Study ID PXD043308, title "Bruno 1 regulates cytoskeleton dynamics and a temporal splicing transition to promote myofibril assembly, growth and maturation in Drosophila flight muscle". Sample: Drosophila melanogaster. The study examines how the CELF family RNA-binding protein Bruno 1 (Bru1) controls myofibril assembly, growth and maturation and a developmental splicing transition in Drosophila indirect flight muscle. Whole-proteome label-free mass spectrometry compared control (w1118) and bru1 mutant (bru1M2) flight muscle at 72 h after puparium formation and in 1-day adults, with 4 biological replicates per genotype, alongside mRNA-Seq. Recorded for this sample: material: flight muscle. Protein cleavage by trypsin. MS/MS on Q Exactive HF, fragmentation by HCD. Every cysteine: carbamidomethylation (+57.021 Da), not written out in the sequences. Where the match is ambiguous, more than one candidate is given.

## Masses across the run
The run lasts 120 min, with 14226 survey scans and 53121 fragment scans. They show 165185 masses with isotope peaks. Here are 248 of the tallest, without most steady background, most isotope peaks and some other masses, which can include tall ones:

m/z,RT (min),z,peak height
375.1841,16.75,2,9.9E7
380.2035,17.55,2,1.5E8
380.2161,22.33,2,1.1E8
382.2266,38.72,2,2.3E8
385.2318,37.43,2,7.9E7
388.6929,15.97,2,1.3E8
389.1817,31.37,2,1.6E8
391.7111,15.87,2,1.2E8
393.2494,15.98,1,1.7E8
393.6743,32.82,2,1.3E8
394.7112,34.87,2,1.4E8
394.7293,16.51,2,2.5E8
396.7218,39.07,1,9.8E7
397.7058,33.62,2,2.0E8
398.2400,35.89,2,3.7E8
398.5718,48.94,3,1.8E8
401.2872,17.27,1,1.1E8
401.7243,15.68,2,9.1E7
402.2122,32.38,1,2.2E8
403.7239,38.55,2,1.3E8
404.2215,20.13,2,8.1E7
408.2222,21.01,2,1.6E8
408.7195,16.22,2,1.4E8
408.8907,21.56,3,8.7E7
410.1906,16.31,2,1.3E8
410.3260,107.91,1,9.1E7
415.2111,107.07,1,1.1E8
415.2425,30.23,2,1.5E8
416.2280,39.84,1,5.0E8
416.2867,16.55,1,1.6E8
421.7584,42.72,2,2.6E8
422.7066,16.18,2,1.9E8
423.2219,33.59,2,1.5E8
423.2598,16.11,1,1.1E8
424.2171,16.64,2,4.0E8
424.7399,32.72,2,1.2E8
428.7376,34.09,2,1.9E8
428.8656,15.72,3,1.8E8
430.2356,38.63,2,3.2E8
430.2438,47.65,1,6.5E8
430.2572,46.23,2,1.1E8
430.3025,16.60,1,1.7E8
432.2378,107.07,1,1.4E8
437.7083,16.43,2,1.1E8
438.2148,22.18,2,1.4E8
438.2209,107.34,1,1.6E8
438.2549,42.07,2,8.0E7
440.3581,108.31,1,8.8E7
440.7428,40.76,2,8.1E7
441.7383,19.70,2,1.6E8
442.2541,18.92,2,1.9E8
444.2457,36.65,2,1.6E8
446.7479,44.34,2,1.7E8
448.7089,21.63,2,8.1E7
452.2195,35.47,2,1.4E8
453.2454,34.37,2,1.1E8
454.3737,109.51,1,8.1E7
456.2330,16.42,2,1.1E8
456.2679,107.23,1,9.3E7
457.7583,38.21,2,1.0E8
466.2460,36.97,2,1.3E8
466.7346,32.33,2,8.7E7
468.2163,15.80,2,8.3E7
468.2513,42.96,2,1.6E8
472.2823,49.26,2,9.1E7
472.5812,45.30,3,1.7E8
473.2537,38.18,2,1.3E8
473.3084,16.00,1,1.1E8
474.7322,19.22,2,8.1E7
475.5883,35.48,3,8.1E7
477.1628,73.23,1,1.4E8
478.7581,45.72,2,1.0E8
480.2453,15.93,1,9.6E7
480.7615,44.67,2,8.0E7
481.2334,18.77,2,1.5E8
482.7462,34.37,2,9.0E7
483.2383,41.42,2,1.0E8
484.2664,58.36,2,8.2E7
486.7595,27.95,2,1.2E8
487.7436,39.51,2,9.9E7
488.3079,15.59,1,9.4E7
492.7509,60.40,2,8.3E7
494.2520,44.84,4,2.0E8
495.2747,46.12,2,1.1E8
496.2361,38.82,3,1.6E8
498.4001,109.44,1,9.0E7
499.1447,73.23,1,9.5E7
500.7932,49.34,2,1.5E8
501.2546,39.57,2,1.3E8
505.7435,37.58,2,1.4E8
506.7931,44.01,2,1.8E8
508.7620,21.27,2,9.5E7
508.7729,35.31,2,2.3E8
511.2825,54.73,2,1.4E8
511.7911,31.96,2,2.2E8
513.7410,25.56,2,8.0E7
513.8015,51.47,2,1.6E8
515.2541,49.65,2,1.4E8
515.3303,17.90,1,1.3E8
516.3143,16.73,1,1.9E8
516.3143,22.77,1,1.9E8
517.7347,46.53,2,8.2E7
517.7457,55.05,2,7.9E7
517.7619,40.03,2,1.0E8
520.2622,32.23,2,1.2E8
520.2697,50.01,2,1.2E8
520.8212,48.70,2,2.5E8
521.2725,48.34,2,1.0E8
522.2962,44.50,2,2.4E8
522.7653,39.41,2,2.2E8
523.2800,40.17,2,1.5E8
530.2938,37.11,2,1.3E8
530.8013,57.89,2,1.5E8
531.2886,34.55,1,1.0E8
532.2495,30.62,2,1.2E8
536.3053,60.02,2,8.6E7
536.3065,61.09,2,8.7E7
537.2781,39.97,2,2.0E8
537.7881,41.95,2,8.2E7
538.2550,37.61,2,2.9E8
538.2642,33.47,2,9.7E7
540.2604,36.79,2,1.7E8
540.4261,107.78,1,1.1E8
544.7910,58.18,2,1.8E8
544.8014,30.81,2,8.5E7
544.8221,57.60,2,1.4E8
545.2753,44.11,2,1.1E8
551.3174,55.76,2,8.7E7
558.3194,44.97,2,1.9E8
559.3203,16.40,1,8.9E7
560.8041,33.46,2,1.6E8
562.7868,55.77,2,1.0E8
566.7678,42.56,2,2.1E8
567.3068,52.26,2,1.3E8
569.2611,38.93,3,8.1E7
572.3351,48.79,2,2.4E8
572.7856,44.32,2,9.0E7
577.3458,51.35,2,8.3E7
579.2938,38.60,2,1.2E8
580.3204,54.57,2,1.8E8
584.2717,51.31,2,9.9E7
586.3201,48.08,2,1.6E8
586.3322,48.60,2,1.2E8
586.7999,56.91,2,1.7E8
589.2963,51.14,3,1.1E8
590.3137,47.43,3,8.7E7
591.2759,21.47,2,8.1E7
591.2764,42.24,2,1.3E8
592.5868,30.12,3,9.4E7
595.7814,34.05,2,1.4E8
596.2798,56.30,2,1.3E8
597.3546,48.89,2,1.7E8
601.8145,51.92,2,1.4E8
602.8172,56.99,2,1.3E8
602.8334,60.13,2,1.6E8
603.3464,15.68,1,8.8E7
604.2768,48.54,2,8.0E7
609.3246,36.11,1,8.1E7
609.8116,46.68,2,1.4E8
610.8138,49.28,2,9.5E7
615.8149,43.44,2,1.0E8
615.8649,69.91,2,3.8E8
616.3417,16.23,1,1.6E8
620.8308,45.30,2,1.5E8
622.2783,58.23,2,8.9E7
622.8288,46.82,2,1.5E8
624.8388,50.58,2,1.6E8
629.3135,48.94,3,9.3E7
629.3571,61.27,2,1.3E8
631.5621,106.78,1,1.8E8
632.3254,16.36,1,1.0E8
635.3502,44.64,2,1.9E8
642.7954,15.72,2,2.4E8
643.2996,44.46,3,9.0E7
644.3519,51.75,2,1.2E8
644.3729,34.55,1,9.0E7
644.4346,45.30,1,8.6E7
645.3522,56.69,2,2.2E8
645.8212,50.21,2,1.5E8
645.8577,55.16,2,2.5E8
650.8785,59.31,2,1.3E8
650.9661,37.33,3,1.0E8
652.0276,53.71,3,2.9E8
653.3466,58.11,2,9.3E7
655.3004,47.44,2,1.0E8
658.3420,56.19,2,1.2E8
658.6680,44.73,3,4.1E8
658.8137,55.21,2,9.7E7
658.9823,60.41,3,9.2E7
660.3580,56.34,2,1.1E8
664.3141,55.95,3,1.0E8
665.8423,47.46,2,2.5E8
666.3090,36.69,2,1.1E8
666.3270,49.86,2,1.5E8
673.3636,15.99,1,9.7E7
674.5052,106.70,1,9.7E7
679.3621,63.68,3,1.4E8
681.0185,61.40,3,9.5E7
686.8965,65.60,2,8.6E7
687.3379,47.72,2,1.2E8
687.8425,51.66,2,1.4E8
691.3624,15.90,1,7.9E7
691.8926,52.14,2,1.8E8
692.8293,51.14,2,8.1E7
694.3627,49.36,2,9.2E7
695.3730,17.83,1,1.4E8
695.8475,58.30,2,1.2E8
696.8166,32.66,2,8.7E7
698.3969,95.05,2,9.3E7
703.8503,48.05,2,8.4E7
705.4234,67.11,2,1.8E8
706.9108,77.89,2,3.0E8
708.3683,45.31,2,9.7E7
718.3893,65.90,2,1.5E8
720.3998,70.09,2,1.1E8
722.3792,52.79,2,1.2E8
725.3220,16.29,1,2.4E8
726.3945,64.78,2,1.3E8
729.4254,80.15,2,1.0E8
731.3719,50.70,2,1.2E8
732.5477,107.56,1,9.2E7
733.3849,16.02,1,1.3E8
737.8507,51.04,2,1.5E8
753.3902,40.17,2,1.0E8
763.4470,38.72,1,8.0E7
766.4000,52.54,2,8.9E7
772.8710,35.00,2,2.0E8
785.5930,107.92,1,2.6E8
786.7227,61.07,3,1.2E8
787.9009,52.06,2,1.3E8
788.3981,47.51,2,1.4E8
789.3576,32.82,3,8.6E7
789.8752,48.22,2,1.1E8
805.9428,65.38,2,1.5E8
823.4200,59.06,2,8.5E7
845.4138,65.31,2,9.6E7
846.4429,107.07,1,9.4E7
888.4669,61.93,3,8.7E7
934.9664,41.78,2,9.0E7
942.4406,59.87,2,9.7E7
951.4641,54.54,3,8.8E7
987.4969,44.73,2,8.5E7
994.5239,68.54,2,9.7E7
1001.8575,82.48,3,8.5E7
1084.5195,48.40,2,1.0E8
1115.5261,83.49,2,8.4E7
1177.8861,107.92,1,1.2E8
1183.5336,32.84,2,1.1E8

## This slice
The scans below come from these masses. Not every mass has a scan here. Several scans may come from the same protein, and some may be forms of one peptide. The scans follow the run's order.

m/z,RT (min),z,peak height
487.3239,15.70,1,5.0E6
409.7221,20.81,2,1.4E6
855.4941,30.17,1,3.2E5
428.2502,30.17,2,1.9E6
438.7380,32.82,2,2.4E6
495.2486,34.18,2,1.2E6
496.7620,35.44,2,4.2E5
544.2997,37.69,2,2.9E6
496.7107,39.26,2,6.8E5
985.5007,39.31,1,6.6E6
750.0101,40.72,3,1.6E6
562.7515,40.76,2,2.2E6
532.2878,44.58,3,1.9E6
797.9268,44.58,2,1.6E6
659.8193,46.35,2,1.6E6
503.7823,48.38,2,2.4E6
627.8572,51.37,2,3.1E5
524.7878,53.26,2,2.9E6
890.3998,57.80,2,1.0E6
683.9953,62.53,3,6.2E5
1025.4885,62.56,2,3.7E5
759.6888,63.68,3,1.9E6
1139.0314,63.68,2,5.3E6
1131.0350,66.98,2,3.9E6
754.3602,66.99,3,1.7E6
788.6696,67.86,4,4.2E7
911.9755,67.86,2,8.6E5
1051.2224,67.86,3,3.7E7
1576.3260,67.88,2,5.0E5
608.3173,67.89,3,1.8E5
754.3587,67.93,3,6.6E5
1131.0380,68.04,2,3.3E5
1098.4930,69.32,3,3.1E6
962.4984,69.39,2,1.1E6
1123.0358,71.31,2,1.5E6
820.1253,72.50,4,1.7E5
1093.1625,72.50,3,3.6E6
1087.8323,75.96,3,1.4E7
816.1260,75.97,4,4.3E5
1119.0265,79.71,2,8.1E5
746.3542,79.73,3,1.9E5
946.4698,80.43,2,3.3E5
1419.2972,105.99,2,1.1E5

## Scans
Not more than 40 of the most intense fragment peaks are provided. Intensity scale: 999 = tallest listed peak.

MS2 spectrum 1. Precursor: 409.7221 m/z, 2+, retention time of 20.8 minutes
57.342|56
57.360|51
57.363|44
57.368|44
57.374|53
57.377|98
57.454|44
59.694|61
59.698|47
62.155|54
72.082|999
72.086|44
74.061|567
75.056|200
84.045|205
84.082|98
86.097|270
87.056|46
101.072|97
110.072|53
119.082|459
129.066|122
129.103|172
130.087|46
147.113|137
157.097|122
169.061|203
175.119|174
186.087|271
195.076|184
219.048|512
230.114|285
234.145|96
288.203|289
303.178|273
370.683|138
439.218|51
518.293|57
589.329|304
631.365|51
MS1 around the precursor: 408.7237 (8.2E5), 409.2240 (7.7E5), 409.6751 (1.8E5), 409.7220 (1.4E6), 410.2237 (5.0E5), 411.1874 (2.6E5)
ID: TQATELR
Confidence: high
Ions assigned: 74.06 [a1], 84.05 [imm E-H2O], 86.10 [imm L/I], 101.07 [imm Q], 175.12 [y1], 230.11 [b2], 288.20 [y2], 518.29 [y4], 589.33 [y5]

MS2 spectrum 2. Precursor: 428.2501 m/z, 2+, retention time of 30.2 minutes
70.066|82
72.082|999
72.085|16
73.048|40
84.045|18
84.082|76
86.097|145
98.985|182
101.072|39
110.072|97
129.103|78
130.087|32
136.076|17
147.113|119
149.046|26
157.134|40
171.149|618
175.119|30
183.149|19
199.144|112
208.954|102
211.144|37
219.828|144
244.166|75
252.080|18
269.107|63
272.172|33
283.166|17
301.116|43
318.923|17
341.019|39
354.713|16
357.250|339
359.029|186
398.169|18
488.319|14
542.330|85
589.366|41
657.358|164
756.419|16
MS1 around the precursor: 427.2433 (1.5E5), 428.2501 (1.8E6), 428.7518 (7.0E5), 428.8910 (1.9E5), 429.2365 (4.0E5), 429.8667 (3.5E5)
ID: VVDGQPLK
Confidence: very high
Ions assigned: 70.07 [imm P], 72.08 [imm V], 84.05 [imm Q-NH3], 84.08 [imm K-NH3], 86.10 [imm L/I], 101.07 [imm Q], 129.10 [y1-H2O], 130.09 [y1-NH3], 147.11 [y1], 171.15 [a2], 183.15 [int PL-CO], 199.14 [b2], 211.14 [int PL], 301.12 [int DGQ], 357.25 [y3], 398.17 [int DGQP], 542.33 [y5], 657.36 [y6], 756.42 [y7]

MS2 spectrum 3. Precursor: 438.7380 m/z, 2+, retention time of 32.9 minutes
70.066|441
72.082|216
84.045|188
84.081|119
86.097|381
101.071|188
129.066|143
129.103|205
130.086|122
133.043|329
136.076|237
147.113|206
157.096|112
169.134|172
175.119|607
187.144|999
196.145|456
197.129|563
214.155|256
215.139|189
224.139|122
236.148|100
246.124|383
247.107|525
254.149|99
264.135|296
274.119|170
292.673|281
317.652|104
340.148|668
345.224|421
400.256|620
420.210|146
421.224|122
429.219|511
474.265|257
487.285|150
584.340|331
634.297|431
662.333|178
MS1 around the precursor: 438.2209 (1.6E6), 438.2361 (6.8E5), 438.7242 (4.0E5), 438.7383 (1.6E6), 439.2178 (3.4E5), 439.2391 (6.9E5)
ID: TILEASDK
Confidence: moderate
Lower-ranked matches: QYPSPGVK with an M+1 precursor (very low)
Ions assigned (first sequence): 84.05 [imm E-H2O], 84.08 [imm K-NH3], 86.10 [imm L/I], 129.10 [y1-H2O], 130.09 [y1-NH3], 147.11 [y1], 187.14 [a2], 197.13 [b2-H2O], 215.14 [b2], 420.21 [y4], 662.33 [y6]

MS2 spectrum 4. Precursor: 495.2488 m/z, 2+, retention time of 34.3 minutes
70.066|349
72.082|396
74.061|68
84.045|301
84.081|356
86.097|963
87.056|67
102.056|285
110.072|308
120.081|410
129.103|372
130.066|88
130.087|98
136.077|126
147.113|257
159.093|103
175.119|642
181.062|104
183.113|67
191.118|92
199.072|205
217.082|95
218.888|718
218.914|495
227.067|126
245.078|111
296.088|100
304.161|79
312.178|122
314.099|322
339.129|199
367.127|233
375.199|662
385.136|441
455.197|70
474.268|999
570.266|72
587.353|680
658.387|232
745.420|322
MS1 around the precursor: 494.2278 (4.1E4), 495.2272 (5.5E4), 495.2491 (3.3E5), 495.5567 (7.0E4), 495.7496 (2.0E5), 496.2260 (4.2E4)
ID: EDSALVAER
Confidence: very high
Ions assigned: 72.08 [imm V], 84.05 [imm E-H2O], 86.10 [imm L/I], 102.06 [a1], 175.12 [y1], 217.08 [a2], 227.07 [b2-H2O], 245.08 [b2], 304.16 [y2], 314.10 [b3-H2O], 375.20 [y3], 385.14 [b4-H2O], 474.27 [y4], 587.35 [y5], 658.39 [y6], 745.42 [y7]

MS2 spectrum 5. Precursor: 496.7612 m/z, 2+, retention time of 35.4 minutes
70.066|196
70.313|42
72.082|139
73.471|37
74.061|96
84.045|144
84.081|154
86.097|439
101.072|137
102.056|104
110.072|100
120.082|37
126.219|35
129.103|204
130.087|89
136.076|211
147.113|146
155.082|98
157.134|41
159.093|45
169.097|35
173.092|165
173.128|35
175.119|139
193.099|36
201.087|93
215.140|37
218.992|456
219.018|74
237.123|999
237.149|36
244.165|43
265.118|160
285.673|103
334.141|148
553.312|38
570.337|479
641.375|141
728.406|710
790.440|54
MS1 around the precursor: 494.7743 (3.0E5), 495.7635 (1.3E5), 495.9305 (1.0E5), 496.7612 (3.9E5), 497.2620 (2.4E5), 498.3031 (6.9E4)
ID: TYSAPAVQR
Confidence: very high
Ions assigned: 70.07 [imm P], 72.08 [imm V], 74.06 [a1], 84.05 [imm Q-NH3], 101.07 [imm Q], 136.08 [imm Y], 169.10 [int AP], 175.12 [y1], 237.12 [a2], 237.15 [y4^2+], 265.12 [b2], 285.67 [y5^2+], 334.14 [b3-H2O], 553.31 [y5-NH3], 570.34 [y5], 641.38 [y6], 728.41 [y7]

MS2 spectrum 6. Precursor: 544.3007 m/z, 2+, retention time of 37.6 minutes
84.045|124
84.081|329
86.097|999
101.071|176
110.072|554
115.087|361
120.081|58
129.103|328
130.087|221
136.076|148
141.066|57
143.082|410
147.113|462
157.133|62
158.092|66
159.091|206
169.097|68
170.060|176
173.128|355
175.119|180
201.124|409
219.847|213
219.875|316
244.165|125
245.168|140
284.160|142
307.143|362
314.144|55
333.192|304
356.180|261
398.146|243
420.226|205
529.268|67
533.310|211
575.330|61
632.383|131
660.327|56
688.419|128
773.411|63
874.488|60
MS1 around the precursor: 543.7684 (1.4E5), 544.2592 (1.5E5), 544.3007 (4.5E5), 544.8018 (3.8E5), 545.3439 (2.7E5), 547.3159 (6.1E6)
ID: AAANQVIICK
Confidence: very high
Ions assigned: 84.05 [imm Q-NH3], 84.08 [imm K-NH3], 86.10 [imm L/I], 101.07 [imm Q], 115.09 [a2], 129.10 [y1-H2O], 130.09 [y1-NH3], 143.08 [b2], 147.11 [y1], 307.14 [y2], 314.14 [int ANQ], 420.23 [y3], 533.31 [y4], 632.38 [y5], 874.49 [y7]

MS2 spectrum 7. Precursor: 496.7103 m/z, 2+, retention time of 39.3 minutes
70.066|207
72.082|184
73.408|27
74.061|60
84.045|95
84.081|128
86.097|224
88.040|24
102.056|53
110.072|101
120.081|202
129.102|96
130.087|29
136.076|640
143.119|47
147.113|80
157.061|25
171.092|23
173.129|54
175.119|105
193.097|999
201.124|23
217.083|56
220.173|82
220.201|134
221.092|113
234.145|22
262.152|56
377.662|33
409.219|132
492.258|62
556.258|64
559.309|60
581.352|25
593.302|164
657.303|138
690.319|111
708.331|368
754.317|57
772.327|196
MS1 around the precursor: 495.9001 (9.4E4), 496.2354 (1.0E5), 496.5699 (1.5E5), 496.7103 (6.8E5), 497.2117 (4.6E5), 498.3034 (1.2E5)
ID: GYDTM(+15.99)FSR
Confidence: very high
Ions assigned: 74.06 [imm T], 88.04 [imm D], 120.08 [imm F], 136.08 [imm Y], 175.12 [y1], 193.10 [a2], 217.08 [int DT], 221.09 [b2], 262.15 [y2], 377.66 [y6-H2O^2+], 409.22 [y3], 492.26 [y4-CH4SO], 556.26 [y4], 593.30 [y5-CH4SO], 657.30 [y5], 708.33 [y6-CH4SO], 754.32 [y6-H2O], 772.33 [y6]

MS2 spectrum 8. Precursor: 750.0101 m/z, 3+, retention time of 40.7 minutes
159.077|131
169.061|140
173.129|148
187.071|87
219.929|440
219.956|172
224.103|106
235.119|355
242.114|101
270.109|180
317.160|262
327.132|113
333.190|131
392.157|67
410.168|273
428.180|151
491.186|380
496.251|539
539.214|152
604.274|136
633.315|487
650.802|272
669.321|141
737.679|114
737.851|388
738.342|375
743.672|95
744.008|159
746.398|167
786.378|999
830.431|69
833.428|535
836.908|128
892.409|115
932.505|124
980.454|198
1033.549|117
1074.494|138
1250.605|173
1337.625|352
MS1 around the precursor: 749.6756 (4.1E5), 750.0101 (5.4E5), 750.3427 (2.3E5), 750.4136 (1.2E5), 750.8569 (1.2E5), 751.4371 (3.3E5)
ID: EGTGTETPHSGCTVSLHYTGR with an M+1 precursor
Confidence: very high
Ions assigned: 159.08 [a2], 169.06 [b2-H2O], 187.07 [b2], 235.12 [int PH], 270.11 [b3-H2O], 317.16 [y5^2+], 327.13 [b4-H2O], 333.19 [y3], 428.18 [b5-H2O], 496.25 [y4], 633.32 [y5], 669.32 [y12^2+], 737.85 [y13^2+], 743.67 [precursor-H2O^3+], 744.01 [precursor-NH3^3+], 746.40 [y6], 786.38 [y14^2+], 833.43 [y7], 836.91 [y15^2+], 892.41 [y16-H2O^2+], 932.51 [y8], 980.45 [y18^2+], 1033.55 [y9], 1250.61 [y11], 1337.63 [y12]

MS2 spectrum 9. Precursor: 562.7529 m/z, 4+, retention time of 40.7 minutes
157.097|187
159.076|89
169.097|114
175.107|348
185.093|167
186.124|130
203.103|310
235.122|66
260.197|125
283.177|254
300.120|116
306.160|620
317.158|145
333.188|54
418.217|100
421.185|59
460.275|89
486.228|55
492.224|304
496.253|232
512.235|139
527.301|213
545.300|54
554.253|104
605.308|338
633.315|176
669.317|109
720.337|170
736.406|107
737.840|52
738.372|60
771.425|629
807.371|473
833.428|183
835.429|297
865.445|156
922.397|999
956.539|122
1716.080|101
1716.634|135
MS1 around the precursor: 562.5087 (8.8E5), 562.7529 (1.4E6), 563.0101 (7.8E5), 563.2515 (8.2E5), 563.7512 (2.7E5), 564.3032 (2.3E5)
ID: EGTGTETPHSGCTVSLHYTGR with an M+1 precursor
Confidence: high
Ions assigned: 159.08 [a2], 317.16 [y5^2+], 333.19 [y3], 496.25 [y4], 633.32 [y5], 669.32 [y12^2+], 737.84 [y13^2+], 833.43 [y7]

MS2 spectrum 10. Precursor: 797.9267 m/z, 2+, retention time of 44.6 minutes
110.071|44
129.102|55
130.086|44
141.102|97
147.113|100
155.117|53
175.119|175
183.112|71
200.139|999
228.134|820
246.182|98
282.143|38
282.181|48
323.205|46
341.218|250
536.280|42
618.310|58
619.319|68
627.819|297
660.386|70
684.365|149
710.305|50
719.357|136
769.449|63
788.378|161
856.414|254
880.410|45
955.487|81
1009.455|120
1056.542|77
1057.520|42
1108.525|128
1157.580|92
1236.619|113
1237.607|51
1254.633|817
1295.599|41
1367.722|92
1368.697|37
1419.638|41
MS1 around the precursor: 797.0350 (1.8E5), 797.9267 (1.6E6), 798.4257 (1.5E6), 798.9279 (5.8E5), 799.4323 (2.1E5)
ID: NILPTTVHTNEEVK
Confidence: very high
Ions assigned: 110.07 [imm H], 129.10 [y1-H2O], 130.09 [y1-NH3], 147.11 [y1], 200.14 [a2], 228.13 [b2], 246.18 [y2], 323.21 [b3-H2O], 341.22 [b3], 536.28 [int PTTVH], 618.31 [y5], 627.82 [y11^2+], 684.37 [y12^2+], 719.36 [y6], 856.41 [y7], 955.49 [y8], 1056.54 [y9], 1157.58 [y10], 1236.62 [y11-H2O], 1237.61 [y11-NH3], 1254.63 [y11], 1367.72 [y12]

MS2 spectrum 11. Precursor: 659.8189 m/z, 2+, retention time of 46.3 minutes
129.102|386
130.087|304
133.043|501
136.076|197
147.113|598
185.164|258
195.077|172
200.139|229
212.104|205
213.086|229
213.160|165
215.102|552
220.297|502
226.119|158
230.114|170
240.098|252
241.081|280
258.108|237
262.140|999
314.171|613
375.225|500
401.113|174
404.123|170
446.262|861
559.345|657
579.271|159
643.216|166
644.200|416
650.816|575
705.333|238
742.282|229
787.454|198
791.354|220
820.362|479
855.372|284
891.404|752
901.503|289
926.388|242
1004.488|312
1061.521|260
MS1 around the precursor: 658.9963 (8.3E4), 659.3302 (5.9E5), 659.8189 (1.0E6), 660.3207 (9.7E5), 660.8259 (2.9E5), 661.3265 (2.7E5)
ID: QECNEVLALDK
Confidence: very high
Ions assigned: 129.10 [y1-H2O], 130.09 [y1-NH3], 133.04 [imm C(cam)], 147.11 [y1], 185.16 [int VL-CO], 213.16 [int VL], 230.11 [a2], 240.10 [b2-H2O], 241.08 [b2-NH3], 258.11 [b2], 262.14 [y2], 375.23 [y3], 401.11 [b3-NH3], 404.12 [int ECN], 446.26 [y4], 559.35 [y5], 643.22 [b5-H2O], 644.20 [b5-NH3], 650.82 [precursor-H2O^2+], 742.28 [b6-H2O], 787.45 [y7], 855.37 [b7-H2O], 901.50 [y8], 1061.52 [y9]

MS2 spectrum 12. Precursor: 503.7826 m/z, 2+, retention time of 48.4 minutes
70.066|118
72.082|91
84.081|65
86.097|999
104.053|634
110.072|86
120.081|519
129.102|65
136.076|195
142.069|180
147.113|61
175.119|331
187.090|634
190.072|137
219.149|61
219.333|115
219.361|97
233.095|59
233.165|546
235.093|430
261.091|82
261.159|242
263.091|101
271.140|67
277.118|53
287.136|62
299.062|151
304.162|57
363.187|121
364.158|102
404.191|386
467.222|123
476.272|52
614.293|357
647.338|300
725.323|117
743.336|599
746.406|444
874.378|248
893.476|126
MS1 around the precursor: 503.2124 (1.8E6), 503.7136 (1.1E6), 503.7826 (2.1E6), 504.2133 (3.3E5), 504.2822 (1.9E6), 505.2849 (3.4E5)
ID: IFVGNLTDK
Confidence: very high
Ions assigned: 72.08 [imm V], 84.08 [imm K-NH3], 86.10 [imm L/I], 120.08 [imm F], 129.10 [y1-H2O], 147.11 [y1], 233.17 [a2], 261.16 [b2], 271.14 [int VGN], 363.19 [y3], 476.27 [y4], 647.34 [y6], 746.41 [y7], 893.48 [y8]
Likely also present: MMEFYER, charge 2, m/z 503.21; its peaks: 175.12 [y1], 263.09 [b2], 304.16 [y2], 467.22 [y3], 614.29 [y4], 743.34 [y5], 874.38 [y6]

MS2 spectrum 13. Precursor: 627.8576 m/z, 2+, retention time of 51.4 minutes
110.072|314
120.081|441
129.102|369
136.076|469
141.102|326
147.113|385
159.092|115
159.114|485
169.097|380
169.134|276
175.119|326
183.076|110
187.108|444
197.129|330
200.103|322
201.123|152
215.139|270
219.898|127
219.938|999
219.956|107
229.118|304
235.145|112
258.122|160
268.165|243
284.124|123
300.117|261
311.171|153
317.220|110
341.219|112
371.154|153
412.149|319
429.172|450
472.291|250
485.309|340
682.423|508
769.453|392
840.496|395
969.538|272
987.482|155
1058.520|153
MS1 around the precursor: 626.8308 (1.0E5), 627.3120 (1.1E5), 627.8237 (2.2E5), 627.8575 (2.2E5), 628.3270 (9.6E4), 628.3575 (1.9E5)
ID: SVVEASPIPLSR
Confidence: very high
Ions assigned: 159.11 [a2], 169.10 [b2-H2O], 175.12 [y1], 187.11 [b2], 268.17 [b3-H2O], 472.29 [y4], 682.42 [y6], 769.45 [y7], 840.50 [y8], 969.54 [y9]

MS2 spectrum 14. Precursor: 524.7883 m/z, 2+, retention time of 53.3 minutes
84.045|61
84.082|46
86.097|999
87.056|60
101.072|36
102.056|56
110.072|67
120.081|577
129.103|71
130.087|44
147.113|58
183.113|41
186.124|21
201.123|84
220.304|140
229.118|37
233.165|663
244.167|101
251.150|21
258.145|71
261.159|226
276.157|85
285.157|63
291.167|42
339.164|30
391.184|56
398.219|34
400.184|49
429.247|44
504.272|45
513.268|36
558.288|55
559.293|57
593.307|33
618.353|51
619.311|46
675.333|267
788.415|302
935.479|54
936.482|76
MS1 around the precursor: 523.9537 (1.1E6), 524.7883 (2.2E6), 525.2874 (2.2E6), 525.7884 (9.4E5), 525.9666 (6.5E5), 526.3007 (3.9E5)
ID: LFIGNLDEK
Confidence: very high
Ions assigned: 84.05 [imm E-H2O], 84.08 [imm K-NH3], 86.10 [imm L/I], 87.06 [imm N], 102.06 [imm E], 120.08 [imm F], 129.10 [y1-H2O], 130.09 [y1-NH3], 147.11 [y1], 201.12 [int LD-CO], 229.12 [int LD], 233.17 [a2], 258.15 [y2-H2O], 261.16 [b2], 276.16 [y2], 285.16 [int IGN], 391.18 [y3], 400.18 [int GNLD], 504.27 [y4], 675.33 [y6], 788.42 [y7], 935.48 [y8]

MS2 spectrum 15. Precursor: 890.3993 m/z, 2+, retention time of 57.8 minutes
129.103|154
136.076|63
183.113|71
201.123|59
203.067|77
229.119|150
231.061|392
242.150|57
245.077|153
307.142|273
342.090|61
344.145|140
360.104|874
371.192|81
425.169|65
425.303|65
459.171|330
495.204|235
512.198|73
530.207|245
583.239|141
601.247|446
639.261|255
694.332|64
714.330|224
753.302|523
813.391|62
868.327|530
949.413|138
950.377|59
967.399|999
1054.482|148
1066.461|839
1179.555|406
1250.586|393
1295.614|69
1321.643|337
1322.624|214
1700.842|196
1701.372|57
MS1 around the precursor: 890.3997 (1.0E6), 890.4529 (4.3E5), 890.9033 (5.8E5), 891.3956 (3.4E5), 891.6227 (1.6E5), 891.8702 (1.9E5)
ID: DDEVAALVVDNGSGMCK
Confidence: very high
Ions assigned: 129.10 [y1-H2O], 201.12 [int EV-CO], 203.07 [a2], 229.12 [int EV], 231.06 [b2], 242.15 [int VAA], 245.08 [int DE], 307.14 [y2], 342.09 [b3-H2O], 344.15 [int DEV], 360.10 [b3], 371.19 [int EVAA], 459.17 [b4], 495.20 [y4], 512.20 [b5-H2O], 530.21 [b5], 583.24 [b6-H2O], 601.25 [b6], 639.26 [y6], 714.33 [b7], 753.30 [y7], 813.39 [b8], 868.33 [y8], 950.38 [y9-NH3], 967.40 [y9], 1066.46 [y10], 1179.56 [y11], 1250.59 [y12], 1321.64 [y13]

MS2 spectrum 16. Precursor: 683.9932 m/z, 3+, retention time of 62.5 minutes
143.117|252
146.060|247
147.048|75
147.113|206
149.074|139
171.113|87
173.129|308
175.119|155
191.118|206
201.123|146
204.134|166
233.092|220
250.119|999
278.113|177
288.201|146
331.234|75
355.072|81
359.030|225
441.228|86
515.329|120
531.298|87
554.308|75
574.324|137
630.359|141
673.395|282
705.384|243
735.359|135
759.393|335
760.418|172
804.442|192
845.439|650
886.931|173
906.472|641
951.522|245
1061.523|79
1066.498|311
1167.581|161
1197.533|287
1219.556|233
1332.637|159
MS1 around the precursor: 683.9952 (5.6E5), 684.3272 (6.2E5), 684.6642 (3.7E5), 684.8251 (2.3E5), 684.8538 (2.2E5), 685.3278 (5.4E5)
ID: NYGFVHLDCVGDVQDAIK
Confidence: very high
Ions assigned: 147.11 [y1], 250.12 [a2], 278.11 [b2], 331.23 [y3], 441.23 [int GFVH], 574.32 [y5], 673.40 [y6], 735.36 [y13^2+], 845.44 [y8], 886.93 [y16^2+], 1219.56 [y11], 1332.64 [y12]

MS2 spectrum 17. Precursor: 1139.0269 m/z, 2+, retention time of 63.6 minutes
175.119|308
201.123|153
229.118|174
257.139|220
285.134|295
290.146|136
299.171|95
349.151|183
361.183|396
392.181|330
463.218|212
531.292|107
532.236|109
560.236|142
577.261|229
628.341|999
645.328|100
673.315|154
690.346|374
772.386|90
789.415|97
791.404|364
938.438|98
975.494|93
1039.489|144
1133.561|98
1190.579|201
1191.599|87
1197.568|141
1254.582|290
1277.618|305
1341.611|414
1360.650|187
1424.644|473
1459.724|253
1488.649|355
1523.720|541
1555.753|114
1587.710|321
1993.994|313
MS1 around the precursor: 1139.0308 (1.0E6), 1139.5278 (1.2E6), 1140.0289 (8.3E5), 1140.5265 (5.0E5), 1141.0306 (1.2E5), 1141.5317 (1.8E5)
ID: DLYANIVM(+15.99)SGGTTM(+15.99)YPGIADR
Confidence: very high
Ions assigned: 175.12 [y1], 201.12 [a2], 229.12 [b2], 290.15 [y2], 299.17 [int ANI], 349.15 [int YAN], 361.18 [y3], 392.18 [b3], 463.22 [b4], 531.29 [y5], 560.24 [b5-NH3], 577.26 [b5], 628.34 [y6], 673.32 [b6-NH3], 690.35 [b6], 772.39 [b7-NH3], 789.42 [b7], 791.40 [y7], 938.44 [y8], 975.49 [y9-CH4SO], 1039.49 [y9], 1133.56 [y11-CH4SO], 1190.58 [y12-CH4SO], 1254.58 [y12], 1277.62 [y13-CH4SO], 1341.61 [y13], 1424.64 [y14-CH4SO], 1488.65 [y14], 1523.72 [y15-CH4SO], 1587.71 [y15]

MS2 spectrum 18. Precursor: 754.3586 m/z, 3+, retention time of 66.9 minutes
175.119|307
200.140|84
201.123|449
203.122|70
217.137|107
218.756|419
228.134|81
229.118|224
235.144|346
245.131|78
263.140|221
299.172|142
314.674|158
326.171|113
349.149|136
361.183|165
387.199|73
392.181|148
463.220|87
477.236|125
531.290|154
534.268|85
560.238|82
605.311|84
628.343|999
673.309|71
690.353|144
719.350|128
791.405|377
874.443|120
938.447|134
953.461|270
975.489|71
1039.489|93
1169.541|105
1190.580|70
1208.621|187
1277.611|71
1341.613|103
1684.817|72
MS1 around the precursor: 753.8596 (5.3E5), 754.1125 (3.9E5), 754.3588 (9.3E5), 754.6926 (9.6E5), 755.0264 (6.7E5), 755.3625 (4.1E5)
Relative to scan 17, this peptide measures about 15.99 Da lighter. Shared peaks include that scan's y1, y3, y5, y6, y7, y8, y9 and y13.
ID: DLYANIVMSGGTTM(+15.99)YPGIADR
Confidence: very high
Ions assigned: 175.12 [y1], 200.14 [int NI-CO], 201.12 [a2], 228.13 [int NI], 229.12 [b2], 299.17 [int ANI], 314.67 [y6^2+], 349.15 [int YAN], 361.18 [y3], 387.20 [y7-H2O^2+], 392.18 [b3], 463.22 [b4], 531.29 [y5], 560.24 [b5-NH3], 628.34 [y6], 690.35 [b6], 791.41 [y7], 874.44 [y8-CH4SO], 938.45 [y8], 975.49 [y9-CH4SO], 1039.49 [y9], 1190.58 [y12-CH4SO], 1277.61 [y13-CH4SO], 1341.61 [y13], 1684.82 [y16]

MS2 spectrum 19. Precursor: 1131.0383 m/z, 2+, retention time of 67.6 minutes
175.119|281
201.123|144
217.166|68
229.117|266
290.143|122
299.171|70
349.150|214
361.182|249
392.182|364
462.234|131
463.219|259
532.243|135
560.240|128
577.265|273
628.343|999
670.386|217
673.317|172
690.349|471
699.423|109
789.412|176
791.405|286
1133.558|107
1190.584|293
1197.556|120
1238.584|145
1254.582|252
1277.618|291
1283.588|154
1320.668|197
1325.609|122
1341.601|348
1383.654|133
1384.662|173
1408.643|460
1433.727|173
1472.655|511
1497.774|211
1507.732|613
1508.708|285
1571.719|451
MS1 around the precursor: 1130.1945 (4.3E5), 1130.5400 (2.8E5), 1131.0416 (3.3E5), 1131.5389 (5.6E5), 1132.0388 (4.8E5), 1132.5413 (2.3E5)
The same neutral mass as scan 18, at another charge. The peaks in common include scan 18's b3, b4, b6, y1, y3, y6, y7 and y13.
ID: DLYANIVMSGGTTM(+15.99)YPGIADR
Confidence: very high
Ions assigned: 175.12 [y1], 201.12 [a2], 229.12 [b2], 290.14 [y2], 299.17 [int ANI], 349.15 [int YAN], 361.18 [y3], 392.18 [b3], 462.23 [int LYAN], 463.22 [b4], 560.24 [b5-NH3], 577.27 [b5], 628.34 [y6], 673.32 [b6-NH3], 690.35 [b6], 789.41 [b7], 791.41 [y7], 1133.56 [y11-CH4SO], 1190.58 [y12-CH4SO], 1197.56 [y11], 1254.58 [y12], 1277.62 [y13-CH4SO], 1341.60 [y13], 1408.64 [y14-CH4SO], 1472.66 [y14], 1571.72 [y15]

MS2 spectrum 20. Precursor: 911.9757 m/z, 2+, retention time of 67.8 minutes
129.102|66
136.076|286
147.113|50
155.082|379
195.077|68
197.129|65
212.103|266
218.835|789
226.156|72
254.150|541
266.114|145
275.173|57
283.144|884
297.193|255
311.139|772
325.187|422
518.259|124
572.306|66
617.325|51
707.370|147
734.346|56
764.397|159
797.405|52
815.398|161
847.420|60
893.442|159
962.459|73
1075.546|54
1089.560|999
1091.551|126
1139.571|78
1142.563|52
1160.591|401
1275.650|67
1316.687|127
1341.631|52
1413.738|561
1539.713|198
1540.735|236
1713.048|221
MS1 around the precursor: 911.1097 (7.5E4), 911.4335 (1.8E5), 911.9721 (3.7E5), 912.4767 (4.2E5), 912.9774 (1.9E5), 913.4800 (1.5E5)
ID: FYVPGVAPVEFVQDQK
Confidence: very high
Ions assigned: 129.10 [y1-H2O], 136.08 [imm Y], 147.11 [y1], 155.08 [int PG], 197.13 [int VP], 254.15 [int VPG], 275.17 [y2], 283.14 [a2], 311.14 [b2], 325.19 [int PGVA], 518.26 [y4], 572.31 [int PVEFV], 617.33 [y5], 707.37 [y13^2+], 764.40 [y6], 893.44 [y7], 1089.56 [y9], 1160.59 [y10], 1316.69 [y12], 1413.74 [y13]

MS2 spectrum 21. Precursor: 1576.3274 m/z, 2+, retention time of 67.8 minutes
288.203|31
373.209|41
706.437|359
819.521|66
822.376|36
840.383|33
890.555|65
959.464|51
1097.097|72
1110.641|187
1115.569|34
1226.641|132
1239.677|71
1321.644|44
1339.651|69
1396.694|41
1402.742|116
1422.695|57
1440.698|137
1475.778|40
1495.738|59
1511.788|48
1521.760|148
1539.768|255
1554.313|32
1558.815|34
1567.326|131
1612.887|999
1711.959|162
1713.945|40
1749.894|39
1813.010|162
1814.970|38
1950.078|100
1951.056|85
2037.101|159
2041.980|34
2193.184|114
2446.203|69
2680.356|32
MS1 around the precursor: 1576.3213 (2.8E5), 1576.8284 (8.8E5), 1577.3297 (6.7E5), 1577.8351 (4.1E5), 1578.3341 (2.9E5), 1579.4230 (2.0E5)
ID: TTGIVLDSGDGVSHTVPIYEGYALPHAILR
Confidence: very high
Ions assigned: 288.20 [y2], 373.21 [b4], 706.44 [y6], 819.52 [y7], 890.56 [y8], 959.46 [b10], 1097.10 [y20^2+], 1110.64 [y10], 1115.57 [b12], 1226.64 [y23^2+], 1239.68 [y11], 1321.64 [b14-H2O], 1339.65 [b14], 1402.74 [y12], 1422.70 [b15-H2O], 1440.70 [b15], 1521.76 [b16-H2O], 1539.77 [b16], 1567.33 [precursor-H2O^2+], 1612.89 [y14], 1711.96 [y15], 1749.89 [b18], 1813.01 [y16], 1950.08 [y17], 2037.10 [y18], 2041.98 [b20], 2193.18 [y20], 2446.20 [b24], 2680.36 [b26]

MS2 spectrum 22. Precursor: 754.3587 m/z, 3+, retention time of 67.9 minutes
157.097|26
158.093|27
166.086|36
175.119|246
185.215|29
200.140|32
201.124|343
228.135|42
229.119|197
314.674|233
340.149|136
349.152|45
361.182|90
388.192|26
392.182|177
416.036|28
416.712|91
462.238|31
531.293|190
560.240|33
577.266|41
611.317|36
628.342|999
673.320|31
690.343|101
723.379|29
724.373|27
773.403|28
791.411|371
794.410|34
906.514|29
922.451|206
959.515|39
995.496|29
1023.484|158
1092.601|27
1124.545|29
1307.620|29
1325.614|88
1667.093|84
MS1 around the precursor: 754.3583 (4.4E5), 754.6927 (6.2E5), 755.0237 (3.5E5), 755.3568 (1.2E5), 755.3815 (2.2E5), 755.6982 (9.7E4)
The same precursor as scan 18. A modification may sit on another residue here, which would move the fragments between the two sites. The peaks in common include scan 18's b3, b6, y1, y3, y5, y6, y6^2+ and y7.
ID: DLYANIVM(+15.99)SGGTTMYPGIADR
Confidence: very high
Ions assigned: 158.09 [y1-NH3], 175.12 [y1], 200.14 [int NI-CO], 201.12 [a2], 228.14 [int NI], 229.12 [b2], 314.67 [y6^2+], 349.15 [int YAN], 361.18 [y3], 392.18 [b3], 462.24 [int LYAN], 531.29 [y5], 560.24 [b5-NH3], 577.27 [b5], 611.32 [y6-NH3], 628.34 [y6], 673.32 [b6-NH3], 690.34 [b6], 773.40 [y7-H2O], 791.41 [y7], 922.45 [y8], 1023.48 [b9], 1124.55 [y10], 1307.62 [y13-H2O], 1325.61 [y13]

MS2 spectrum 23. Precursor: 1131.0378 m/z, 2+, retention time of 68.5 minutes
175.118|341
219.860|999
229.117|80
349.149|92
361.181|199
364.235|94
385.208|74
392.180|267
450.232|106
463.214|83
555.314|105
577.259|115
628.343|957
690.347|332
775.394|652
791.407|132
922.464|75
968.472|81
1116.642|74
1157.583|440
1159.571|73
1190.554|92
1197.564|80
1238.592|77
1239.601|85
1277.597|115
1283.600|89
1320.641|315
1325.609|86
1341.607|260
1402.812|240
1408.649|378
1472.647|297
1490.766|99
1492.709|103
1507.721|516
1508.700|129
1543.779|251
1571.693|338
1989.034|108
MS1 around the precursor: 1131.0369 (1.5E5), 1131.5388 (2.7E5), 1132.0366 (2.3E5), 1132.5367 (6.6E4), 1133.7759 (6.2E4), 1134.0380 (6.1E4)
Same precursor as scan 19. Recurring here: scan 19's y1, y3, y6, y7, y11, y13, y14 and y15.
ID: DLYANIVMSGGTTM(+15.99)YPGIADR
Confidence: moderate
Lower-ranked matches: DLYANIVM(+15.99)SGGTTMYPGIADR (very low)
Ions assigned (first sequence): 175.12 [y1], 229.12 [b2], 349.15 [int YAN], 361.18 [y3], 392.18 [b3], 463.21 [b4], 577.26 [b5], 628.34 [y6], 690.35 [b6], 791.41 [y7], 1197.56 [y11], 1341.61 [y13], 1408.65 [y14-CH4SO], 1472.65 [y14], 1507.72 [y15-CH4SO], 1571.69 [y15]

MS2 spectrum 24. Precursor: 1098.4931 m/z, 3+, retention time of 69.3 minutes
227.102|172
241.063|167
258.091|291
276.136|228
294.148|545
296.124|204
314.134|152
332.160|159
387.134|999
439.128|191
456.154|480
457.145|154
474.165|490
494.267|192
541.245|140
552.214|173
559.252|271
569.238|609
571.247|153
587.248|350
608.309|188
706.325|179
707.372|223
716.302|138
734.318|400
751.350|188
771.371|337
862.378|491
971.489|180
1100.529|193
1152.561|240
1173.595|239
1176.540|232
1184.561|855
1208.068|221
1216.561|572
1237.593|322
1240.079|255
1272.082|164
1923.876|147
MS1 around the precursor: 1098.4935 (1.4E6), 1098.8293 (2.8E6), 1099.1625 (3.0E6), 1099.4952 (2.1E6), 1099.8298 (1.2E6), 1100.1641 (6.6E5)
ID: CPESLFQPSFLGM(+15.99)ESCGIHETVYNSIM(+15.99)K
Confidence: high
Ions assigned: 227.10 [int PE], 258.09 [b2], 276.14 [y2-H2O], 294.15 [y2], 296.12 [int PES-H2O], 314.13 [int PES], 332.16 [int PSF], 387.13 [b3], 456.15 [b4-H2O], 474.17 [b4], 494.27 [y4], 559.25 [a5], 569.24 [b5-H2O], 587.25 [b5], 608.31 [y5], 706.33 [a6], 707.37 [y6-CH4SO], 716.30 [b6-H2O], 734.32 [b6], 771.37 [y6], 862.38 [b7], 971.49 [y8], 1100.53 [y9], 1173.60 [y10-CH4SO], 1216.56 [y21^2+], 1237.59 [y10]

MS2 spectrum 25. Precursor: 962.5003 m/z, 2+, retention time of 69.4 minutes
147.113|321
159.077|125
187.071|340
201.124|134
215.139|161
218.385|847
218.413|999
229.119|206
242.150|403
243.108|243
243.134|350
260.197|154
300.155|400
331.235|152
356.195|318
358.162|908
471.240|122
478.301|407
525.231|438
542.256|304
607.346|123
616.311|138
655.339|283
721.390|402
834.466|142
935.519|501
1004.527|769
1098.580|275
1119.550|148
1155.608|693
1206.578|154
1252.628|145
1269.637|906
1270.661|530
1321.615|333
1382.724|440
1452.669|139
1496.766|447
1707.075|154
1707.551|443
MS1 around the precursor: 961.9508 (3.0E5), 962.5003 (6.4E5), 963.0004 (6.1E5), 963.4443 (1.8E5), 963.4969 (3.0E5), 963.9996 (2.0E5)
ID: DAIQNLNGYTLNEFAIK
Confidence: high
Ions assigned: 147.11 [y1], 159.08 [a2], 187.07 [b2], 215.14 [int TL], 242.15 [int IQ], 243.11 [int QN], 260.20 [y2], 300.16 [b3], 331.24 [y3], 356.20 [int IQN], 478.30 [y4], 525.23 [b5-NH3], 542.26 [b5], 607.35 [y5], 655.34 [b6], 721.39 [y6], 834.47 [y7], 935.52 [y8], 1098.58 [y9], 1155.61 [y10], 1252.63 [y11-NH3], 1269.64 [y11], 1382.72 [y12], 1496.77 [y13]

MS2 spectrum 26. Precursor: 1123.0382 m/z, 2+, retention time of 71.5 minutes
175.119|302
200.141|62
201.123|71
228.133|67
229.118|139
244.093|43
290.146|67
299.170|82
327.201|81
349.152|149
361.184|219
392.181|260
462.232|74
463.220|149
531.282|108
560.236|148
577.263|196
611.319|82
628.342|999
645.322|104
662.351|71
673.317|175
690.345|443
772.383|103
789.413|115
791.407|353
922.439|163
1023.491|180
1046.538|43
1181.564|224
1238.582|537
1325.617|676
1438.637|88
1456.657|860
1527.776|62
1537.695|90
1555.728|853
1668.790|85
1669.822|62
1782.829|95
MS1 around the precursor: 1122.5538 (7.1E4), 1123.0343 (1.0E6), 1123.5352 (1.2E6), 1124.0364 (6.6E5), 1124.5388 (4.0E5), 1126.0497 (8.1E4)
Against scan 18, the neutral mass is about 15.99 Da lighter. Shared peaks include scan 18's b3, b4, b6, y1, y3, y5, y6 and y7. Shifted by that mass: scan 18's y8 to 922.44, y9 to 1023.49, y13 to 1325.62, y16 to 1668.79.
ID: DLYANIVMSGGTTMYPGIADR
Confidence: very high
Ions assigned: 175.12 [y1], 200.14 [int NI-CO], 201.12 [a2], 228.13 [int NI], 229.12 [b2], 290.15 [y2], 299.17 [int ANI], 327.20 [int NIV], 349.15 [int YAN], 361.18 [y3], 392.18 [b3], 462.23 [int LYAN], 463.22 [b4], 531.28 [y5], 560.24 [b5-NH3], 577.26 [b5], 611.32 [y6-NH3], 628.34 [y6], 662.35 [a6], 673.32 [b6-NH3], 690.35 [b6], 772.38 [b7-NH3], 789.41 [b7], 791.41 [y7], 922.44 [y8], 1023.49 [y9], 1181.56 [y11], 1238.58 [y12], 1325.62 [y13], 1438.64 [y14-H2O], 1456.66 [y14], 1555.73 [y15], 1668.79 [y16]

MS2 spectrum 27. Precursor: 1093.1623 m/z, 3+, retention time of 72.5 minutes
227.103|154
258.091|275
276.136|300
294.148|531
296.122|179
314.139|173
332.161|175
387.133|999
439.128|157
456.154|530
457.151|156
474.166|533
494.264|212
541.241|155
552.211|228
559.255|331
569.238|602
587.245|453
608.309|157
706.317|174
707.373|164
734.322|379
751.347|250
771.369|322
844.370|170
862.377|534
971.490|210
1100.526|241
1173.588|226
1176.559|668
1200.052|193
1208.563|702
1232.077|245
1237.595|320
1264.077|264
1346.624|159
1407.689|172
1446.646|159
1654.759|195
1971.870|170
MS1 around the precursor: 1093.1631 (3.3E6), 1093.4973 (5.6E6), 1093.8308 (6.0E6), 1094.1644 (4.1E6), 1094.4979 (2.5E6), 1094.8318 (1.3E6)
Against scan 24, the neutral mass is about 15.99 Da lighter. The peaks in common include scan 24's b7, y2, y4, y5, y6, y8, y9 and y10. Moved by the same mass, divided by the ion's charge: scan 24's y21^2+ to 1208.56.
ID: CPESLFQPSFLGMESCGIHETVYNSIM(+15.99)K
Confidence: very high
Ions assigned: 227.10 [int PE], 258.09 [b2], 276.14 [y2-H2O], 294.15 [y2], 332.16 [int PSF], 387.13 [b3], 456.15 [b4-H2O], 474.17 [b4], 494.26 [y4], 559.26 [a5], 569.24 [b5-H2O], 587.25 [b5], 608.31 [y5], 707.37 [y6-CH4SO], 734.32 [b6], 771.37 [y6], 844.37 [b7-H2O], 862.38 [b7], 971.49 [y8], 1100.53 [y9], 1173.59 [y10-CH4SO], 1176.56 [y21-CH4SO^2+], 1200.05 [y21-NH3^2+], 1208.56 [y21^2+], 1237.60 [y10], 1264.08 [y22-NH3^2+], 1346.62 [b12-NH3], 1407.69 [y12], 1654.76 [y14], 1971.87 [y17]

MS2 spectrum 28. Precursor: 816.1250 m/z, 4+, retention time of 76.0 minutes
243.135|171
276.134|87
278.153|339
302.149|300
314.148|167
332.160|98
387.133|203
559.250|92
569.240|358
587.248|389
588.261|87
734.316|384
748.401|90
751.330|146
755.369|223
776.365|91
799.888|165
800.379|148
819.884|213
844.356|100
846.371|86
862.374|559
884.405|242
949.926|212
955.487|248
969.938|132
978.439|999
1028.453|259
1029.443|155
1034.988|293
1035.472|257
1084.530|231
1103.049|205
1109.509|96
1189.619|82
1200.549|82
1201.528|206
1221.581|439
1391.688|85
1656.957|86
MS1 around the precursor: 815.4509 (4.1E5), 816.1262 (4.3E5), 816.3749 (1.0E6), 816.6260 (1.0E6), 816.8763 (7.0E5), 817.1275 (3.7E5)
Compared with scan 27, this peptide measures about 15.99 Da lighter. Shared peaks include scan 27's b3, b5, b6 and b7. Moved by the same mass: scan 27's y2 to 278.15, y6 to 755.37, y8 to 955.49, y9 to 1084.53, y10 to 1221.58.
ID: CPESLFQPSFLGMESCGIHETVYNSIMK
Confidence: very high
Ions assigned: 276.13 [int FQ], 278.15 [y2], 314.15 [int PSF-H2O], 332.16 [int PSF], 387.13 [b3], 559.25 [a5], 569.24 [b5-H2O], 587.25 [b5], 734.32 [b6], 755.37 [y6], 776.37 [y13^2+], 819.88 [y14^2+], 844.36 [b7-H2O], 862.37 [b7], 884.41 [y15^2+], 949.93 [y16^2+], 955.49 [y8], 978.44 [y17^2+], 1028.45 [b9-H2O], 1029.44 [b9-NH3], 1034.99 [y18^2+], 1084.53 [y9], 1200.55 [y21^2+], 1221.58 [y10], 1391.69 [y12]

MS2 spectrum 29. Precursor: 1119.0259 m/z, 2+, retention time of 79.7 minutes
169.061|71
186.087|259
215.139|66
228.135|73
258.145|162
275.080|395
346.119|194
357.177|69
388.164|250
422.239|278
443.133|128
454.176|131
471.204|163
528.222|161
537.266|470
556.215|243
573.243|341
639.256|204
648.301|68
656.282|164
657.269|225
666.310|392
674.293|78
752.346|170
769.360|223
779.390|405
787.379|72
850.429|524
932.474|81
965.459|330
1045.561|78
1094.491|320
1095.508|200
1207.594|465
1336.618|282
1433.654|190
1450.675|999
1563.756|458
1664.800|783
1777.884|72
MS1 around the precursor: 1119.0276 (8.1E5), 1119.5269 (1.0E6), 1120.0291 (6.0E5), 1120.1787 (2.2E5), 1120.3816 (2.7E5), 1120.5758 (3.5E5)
ID: GQCNLTINELEDALEDFQK
Confidence: very high
Ions assigned: 169.06 [b2-NH3], 186.09 [b2], 215.14 [int LT], 228.14 [int NL], 258.15 [y2-NH3], 275.08 [int CN], 346.12 [b3], 357.18 [int INE], 388.16 [int CNL], 422.24 [y3], 443.13 [b4-NH3], 537.27 [y4], 556.22 [b5-NH3], 573.24 [b5], 648.30 [y5-H2O], 656.28 [b6-H2O], 657.27 [b6-NH3], 666.31 [y5], 674.29 [b6], 769.36 [b7-H2O], 779.39 [y6], 787.38 [b7], 850.43 [y7], 965.46 [y8], 1094.49 [y9], 1207.59 [y10], 1336.62 [y11], 1433.65 [y12-NH3], 1450.68 [y12], 1563.76 [y13], 1664.80 [y14], 1777.88 [y15]

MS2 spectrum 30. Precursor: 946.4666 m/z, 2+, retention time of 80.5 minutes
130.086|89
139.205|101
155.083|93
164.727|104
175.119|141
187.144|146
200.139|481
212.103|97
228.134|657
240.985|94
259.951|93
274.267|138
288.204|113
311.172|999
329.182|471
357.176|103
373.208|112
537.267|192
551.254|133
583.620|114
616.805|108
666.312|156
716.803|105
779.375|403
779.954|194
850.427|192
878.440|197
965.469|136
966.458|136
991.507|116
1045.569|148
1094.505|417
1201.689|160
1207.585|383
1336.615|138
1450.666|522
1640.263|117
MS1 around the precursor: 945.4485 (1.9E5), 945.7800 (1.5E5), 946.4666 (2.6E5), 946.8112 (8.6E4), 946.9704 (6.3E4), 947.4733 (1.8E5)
Compared with scan 29, this peptide measures about 345.12 Da lighter. The peaks in common include that scan's y4, y5, y7, y8, y9, y10, y11 and y12. Shifted by that mass: that scan's b6 to 329.18 (b3 here).
ID: NLTINELEDALEDFQK
Confidence: very high
Ions assigned: 130.09 [y1-NH3], 200.14 [a2], 228.13 [b2], 311.17 [b3-H2O], 329.18 [b3], 357.18 [int INE], 537.27 [y4], 666.31 [y5], 850.43 [y7], 965.47 [y8], 1094.51 [y9], 1207.59 [y10], 1336.62 [y11], 1450.67 [y12]

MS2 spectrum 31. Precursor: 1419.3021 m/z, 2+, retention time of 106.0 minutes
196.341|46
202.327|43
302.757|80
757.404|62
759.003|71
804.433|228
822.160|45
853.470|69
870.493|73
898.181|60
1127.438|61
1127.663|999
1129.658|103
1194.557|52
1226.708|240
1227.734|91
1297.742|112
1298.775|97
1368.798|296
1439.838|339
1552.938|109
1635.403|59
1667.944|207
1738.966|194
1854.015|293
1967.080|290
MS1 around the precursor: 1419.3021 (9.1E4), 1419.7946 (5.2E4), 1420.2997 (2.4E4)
ID: ISLSLENIIDADIAAAVPLISMGALLGR with an M+1 precursor
Confidence: high
Ions assigned: 757.40 [b7], 804.43 [y8], 853.47 [b8-NH3], 870.49 [b8], 1127.66 [y11], 1226.71 [y12], 1297.74 [y13], 1368.80 [y14], 1439.84 [y15], 1552.94 [y16], 1667.94 [y17], 1738.97 [y18], 1854.02 [y19], 1967.08 [y20]

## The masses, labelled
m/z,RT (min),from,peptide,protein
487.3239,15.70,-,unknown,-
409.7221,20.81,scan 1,TQATELR,lark
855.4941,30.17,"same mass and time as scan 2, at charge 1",VVDGQPLK,lark
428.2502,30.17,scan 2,VVDGQPLK,lark
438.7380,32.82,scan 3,TILEASDK (uncertain),"Fkbp59, if the peptide is right"
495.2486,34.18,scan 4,EDSALVAER,TM9SF4
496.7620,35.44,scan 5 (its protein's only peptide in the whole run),TYSAPAVQR,LD11394p (Q6NP09) (rests on one peptide)
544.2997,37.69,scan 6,AAANQVIICK,Fkbp59
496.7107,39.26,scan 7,GYDTM(+15.99)FSR,lark
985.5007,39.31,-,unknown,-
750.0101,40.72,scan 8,EGTGTETPHSGCTVSLHYTGR with an M+1 precursor,Fkbp59
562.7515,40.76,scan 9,EGTGTETPHSGCTVSLHYTGR with an M+1 precursor,Fkbp59
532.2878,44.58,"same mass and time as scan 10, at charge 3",NILPTTVHTNEEVK,Fkbp59
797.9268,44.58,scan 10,NILPTTVHTNEEVK,Fkbp59
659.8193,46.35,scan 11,QECNEVLALDK,Fkbp59
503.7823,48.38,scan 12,IFVGNLTDK,lark
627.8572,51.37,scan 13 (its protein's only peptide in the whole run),SVVEASPIPLSR,LD24381p1 (N0A2N3) (rests on one peptide)
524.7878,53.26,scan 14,LFIGNLDEK,lark
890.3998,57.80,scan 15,DDEVAALVVDNGSGMCK,Act87E (or a close relative)
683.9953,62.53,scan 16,NYGFVHLDCVGDVQDAIK,lark
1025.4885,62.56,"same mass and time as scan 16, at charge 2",NYGFVHLDCVGDVQDAIK,lark
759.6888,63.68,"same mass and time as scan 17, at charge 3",DLYANIVM(+15.99)SGGTTM(+15.99)YPGIADR,Act87E (or a close relative)
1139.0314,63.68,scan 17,DLYANIVM(+15.99)SGGTTM(+15.99)YPGIADR,Act87E (or a close relative)
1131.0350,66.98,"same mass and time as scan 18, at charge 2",DLYANIVMSGGTTM(+15.99)YPGIADR,Act87E (or a close relative)
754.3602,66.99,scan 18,DLYANIVMSGGTTM(+15.99)YPGIADR,Act87E (or a close relative)
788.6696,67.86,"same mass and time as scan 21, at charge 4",TTGIVLDSGDGVSHTVPIYEGYALPHAILR,Act87E (or a close relative)
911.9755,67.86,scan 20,FYVPGVAPVEFVQDQK,TM9SF4
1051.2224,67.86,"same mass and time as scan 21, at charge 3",TTGIVLDSGDGVSHTVPIYEGYALPHAILR,Act87E (or a close relative)
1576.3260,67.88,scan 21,TTGIVLDSGDGVSHTVPIYEGYALPHAILR,Act87E (or a close relative)
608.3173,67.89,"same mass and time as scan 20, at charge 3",FYVPGVAPVEFVQDQK,TM9SF4
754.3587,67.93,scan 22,DLYANIVM(+15.99)SGGTTMYPGIADR,Act87E (or a close relative)
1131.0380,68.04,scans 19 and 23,DLYANIVMSGGTTM(+15.99)YPGIADR,Act87E (or a close relative)
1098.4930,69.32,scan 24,CPESLFQPSFLGM(+15.99)ESCGIHETVYNSIM(+15.99)K,Act87E (or a close relative)
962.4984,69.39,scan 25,DAIQNLNGYTLNEFAIK,lark
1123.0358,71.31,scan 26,DLYANIVMSGGTTMYPGIADR,Act87E (or a close relative)
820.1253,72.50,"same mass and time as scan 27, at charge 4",CPESLFQPSFLGMESCGIHETVYNSIM(+15.99)K,Act87E (or a close relative)
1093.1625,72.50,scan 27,CPESLFQPSFLGMESCGIHETVYNSIM(+15.99)K,Act87E (or a close relative)
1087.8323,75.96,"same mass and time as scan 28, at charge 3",CPESLFQPSFLGMESCGIHETVYNSIMK,Act87E (or a close relative)
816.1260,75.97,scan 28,CPESLFQPSFLGMESCGIHETVYNSIMK,Act87E (or a close relative)
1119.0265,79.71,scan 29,GQCNLTINELEDALEDFQK,Fkbp59
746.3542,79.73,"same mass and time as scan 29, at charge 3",GQCNLTINELEDALEDFQK,Fkbp59
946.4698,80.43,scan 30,NLTINELEDALEDFQK,Fkbp59
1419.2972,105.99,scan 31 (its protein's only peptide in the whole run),ISLSLENIIDADIAAAVPLISMGALLGR with an M+1 precursor,Rh50 (rests on one peptide)

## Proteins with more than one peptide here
- Scans 1, 2, 7, 12, 14, 16 and 25: 7 peptides of RNA-binding protein lark (lark, Q94901). These scans cover residues 9-24, 55-71, 88-96, 120-137, 143-150 and 291-298 of its 352 residues.
- Scans 4 and 20: 2 peptides of Transmembrane 9 superfamily member (TM9SF4, Q9V3N6). These scans cover residues 26-41 and 120-128 of its 630 residues.
- Scans 6, 8, 9, 10, 11, 29 and 30: 6 peptides of FK506-binding protein 59 (Fkbp59, Q9VL78). These scans cover residues 22-42, 280-293, 318-328, 338-356 and 366-375 of its 439 residues. Scan 3 may belong here too.
- Scans 15, 17, 18, 19, 21, 22, 23, 24, 26, 27 and 28: 4 peptides of Actin-87E (Act87E, P10981). These scans cover residues 3-19, 149-178, 258-285 and 293-313 of its 376 residues. Each could also come from a close relative.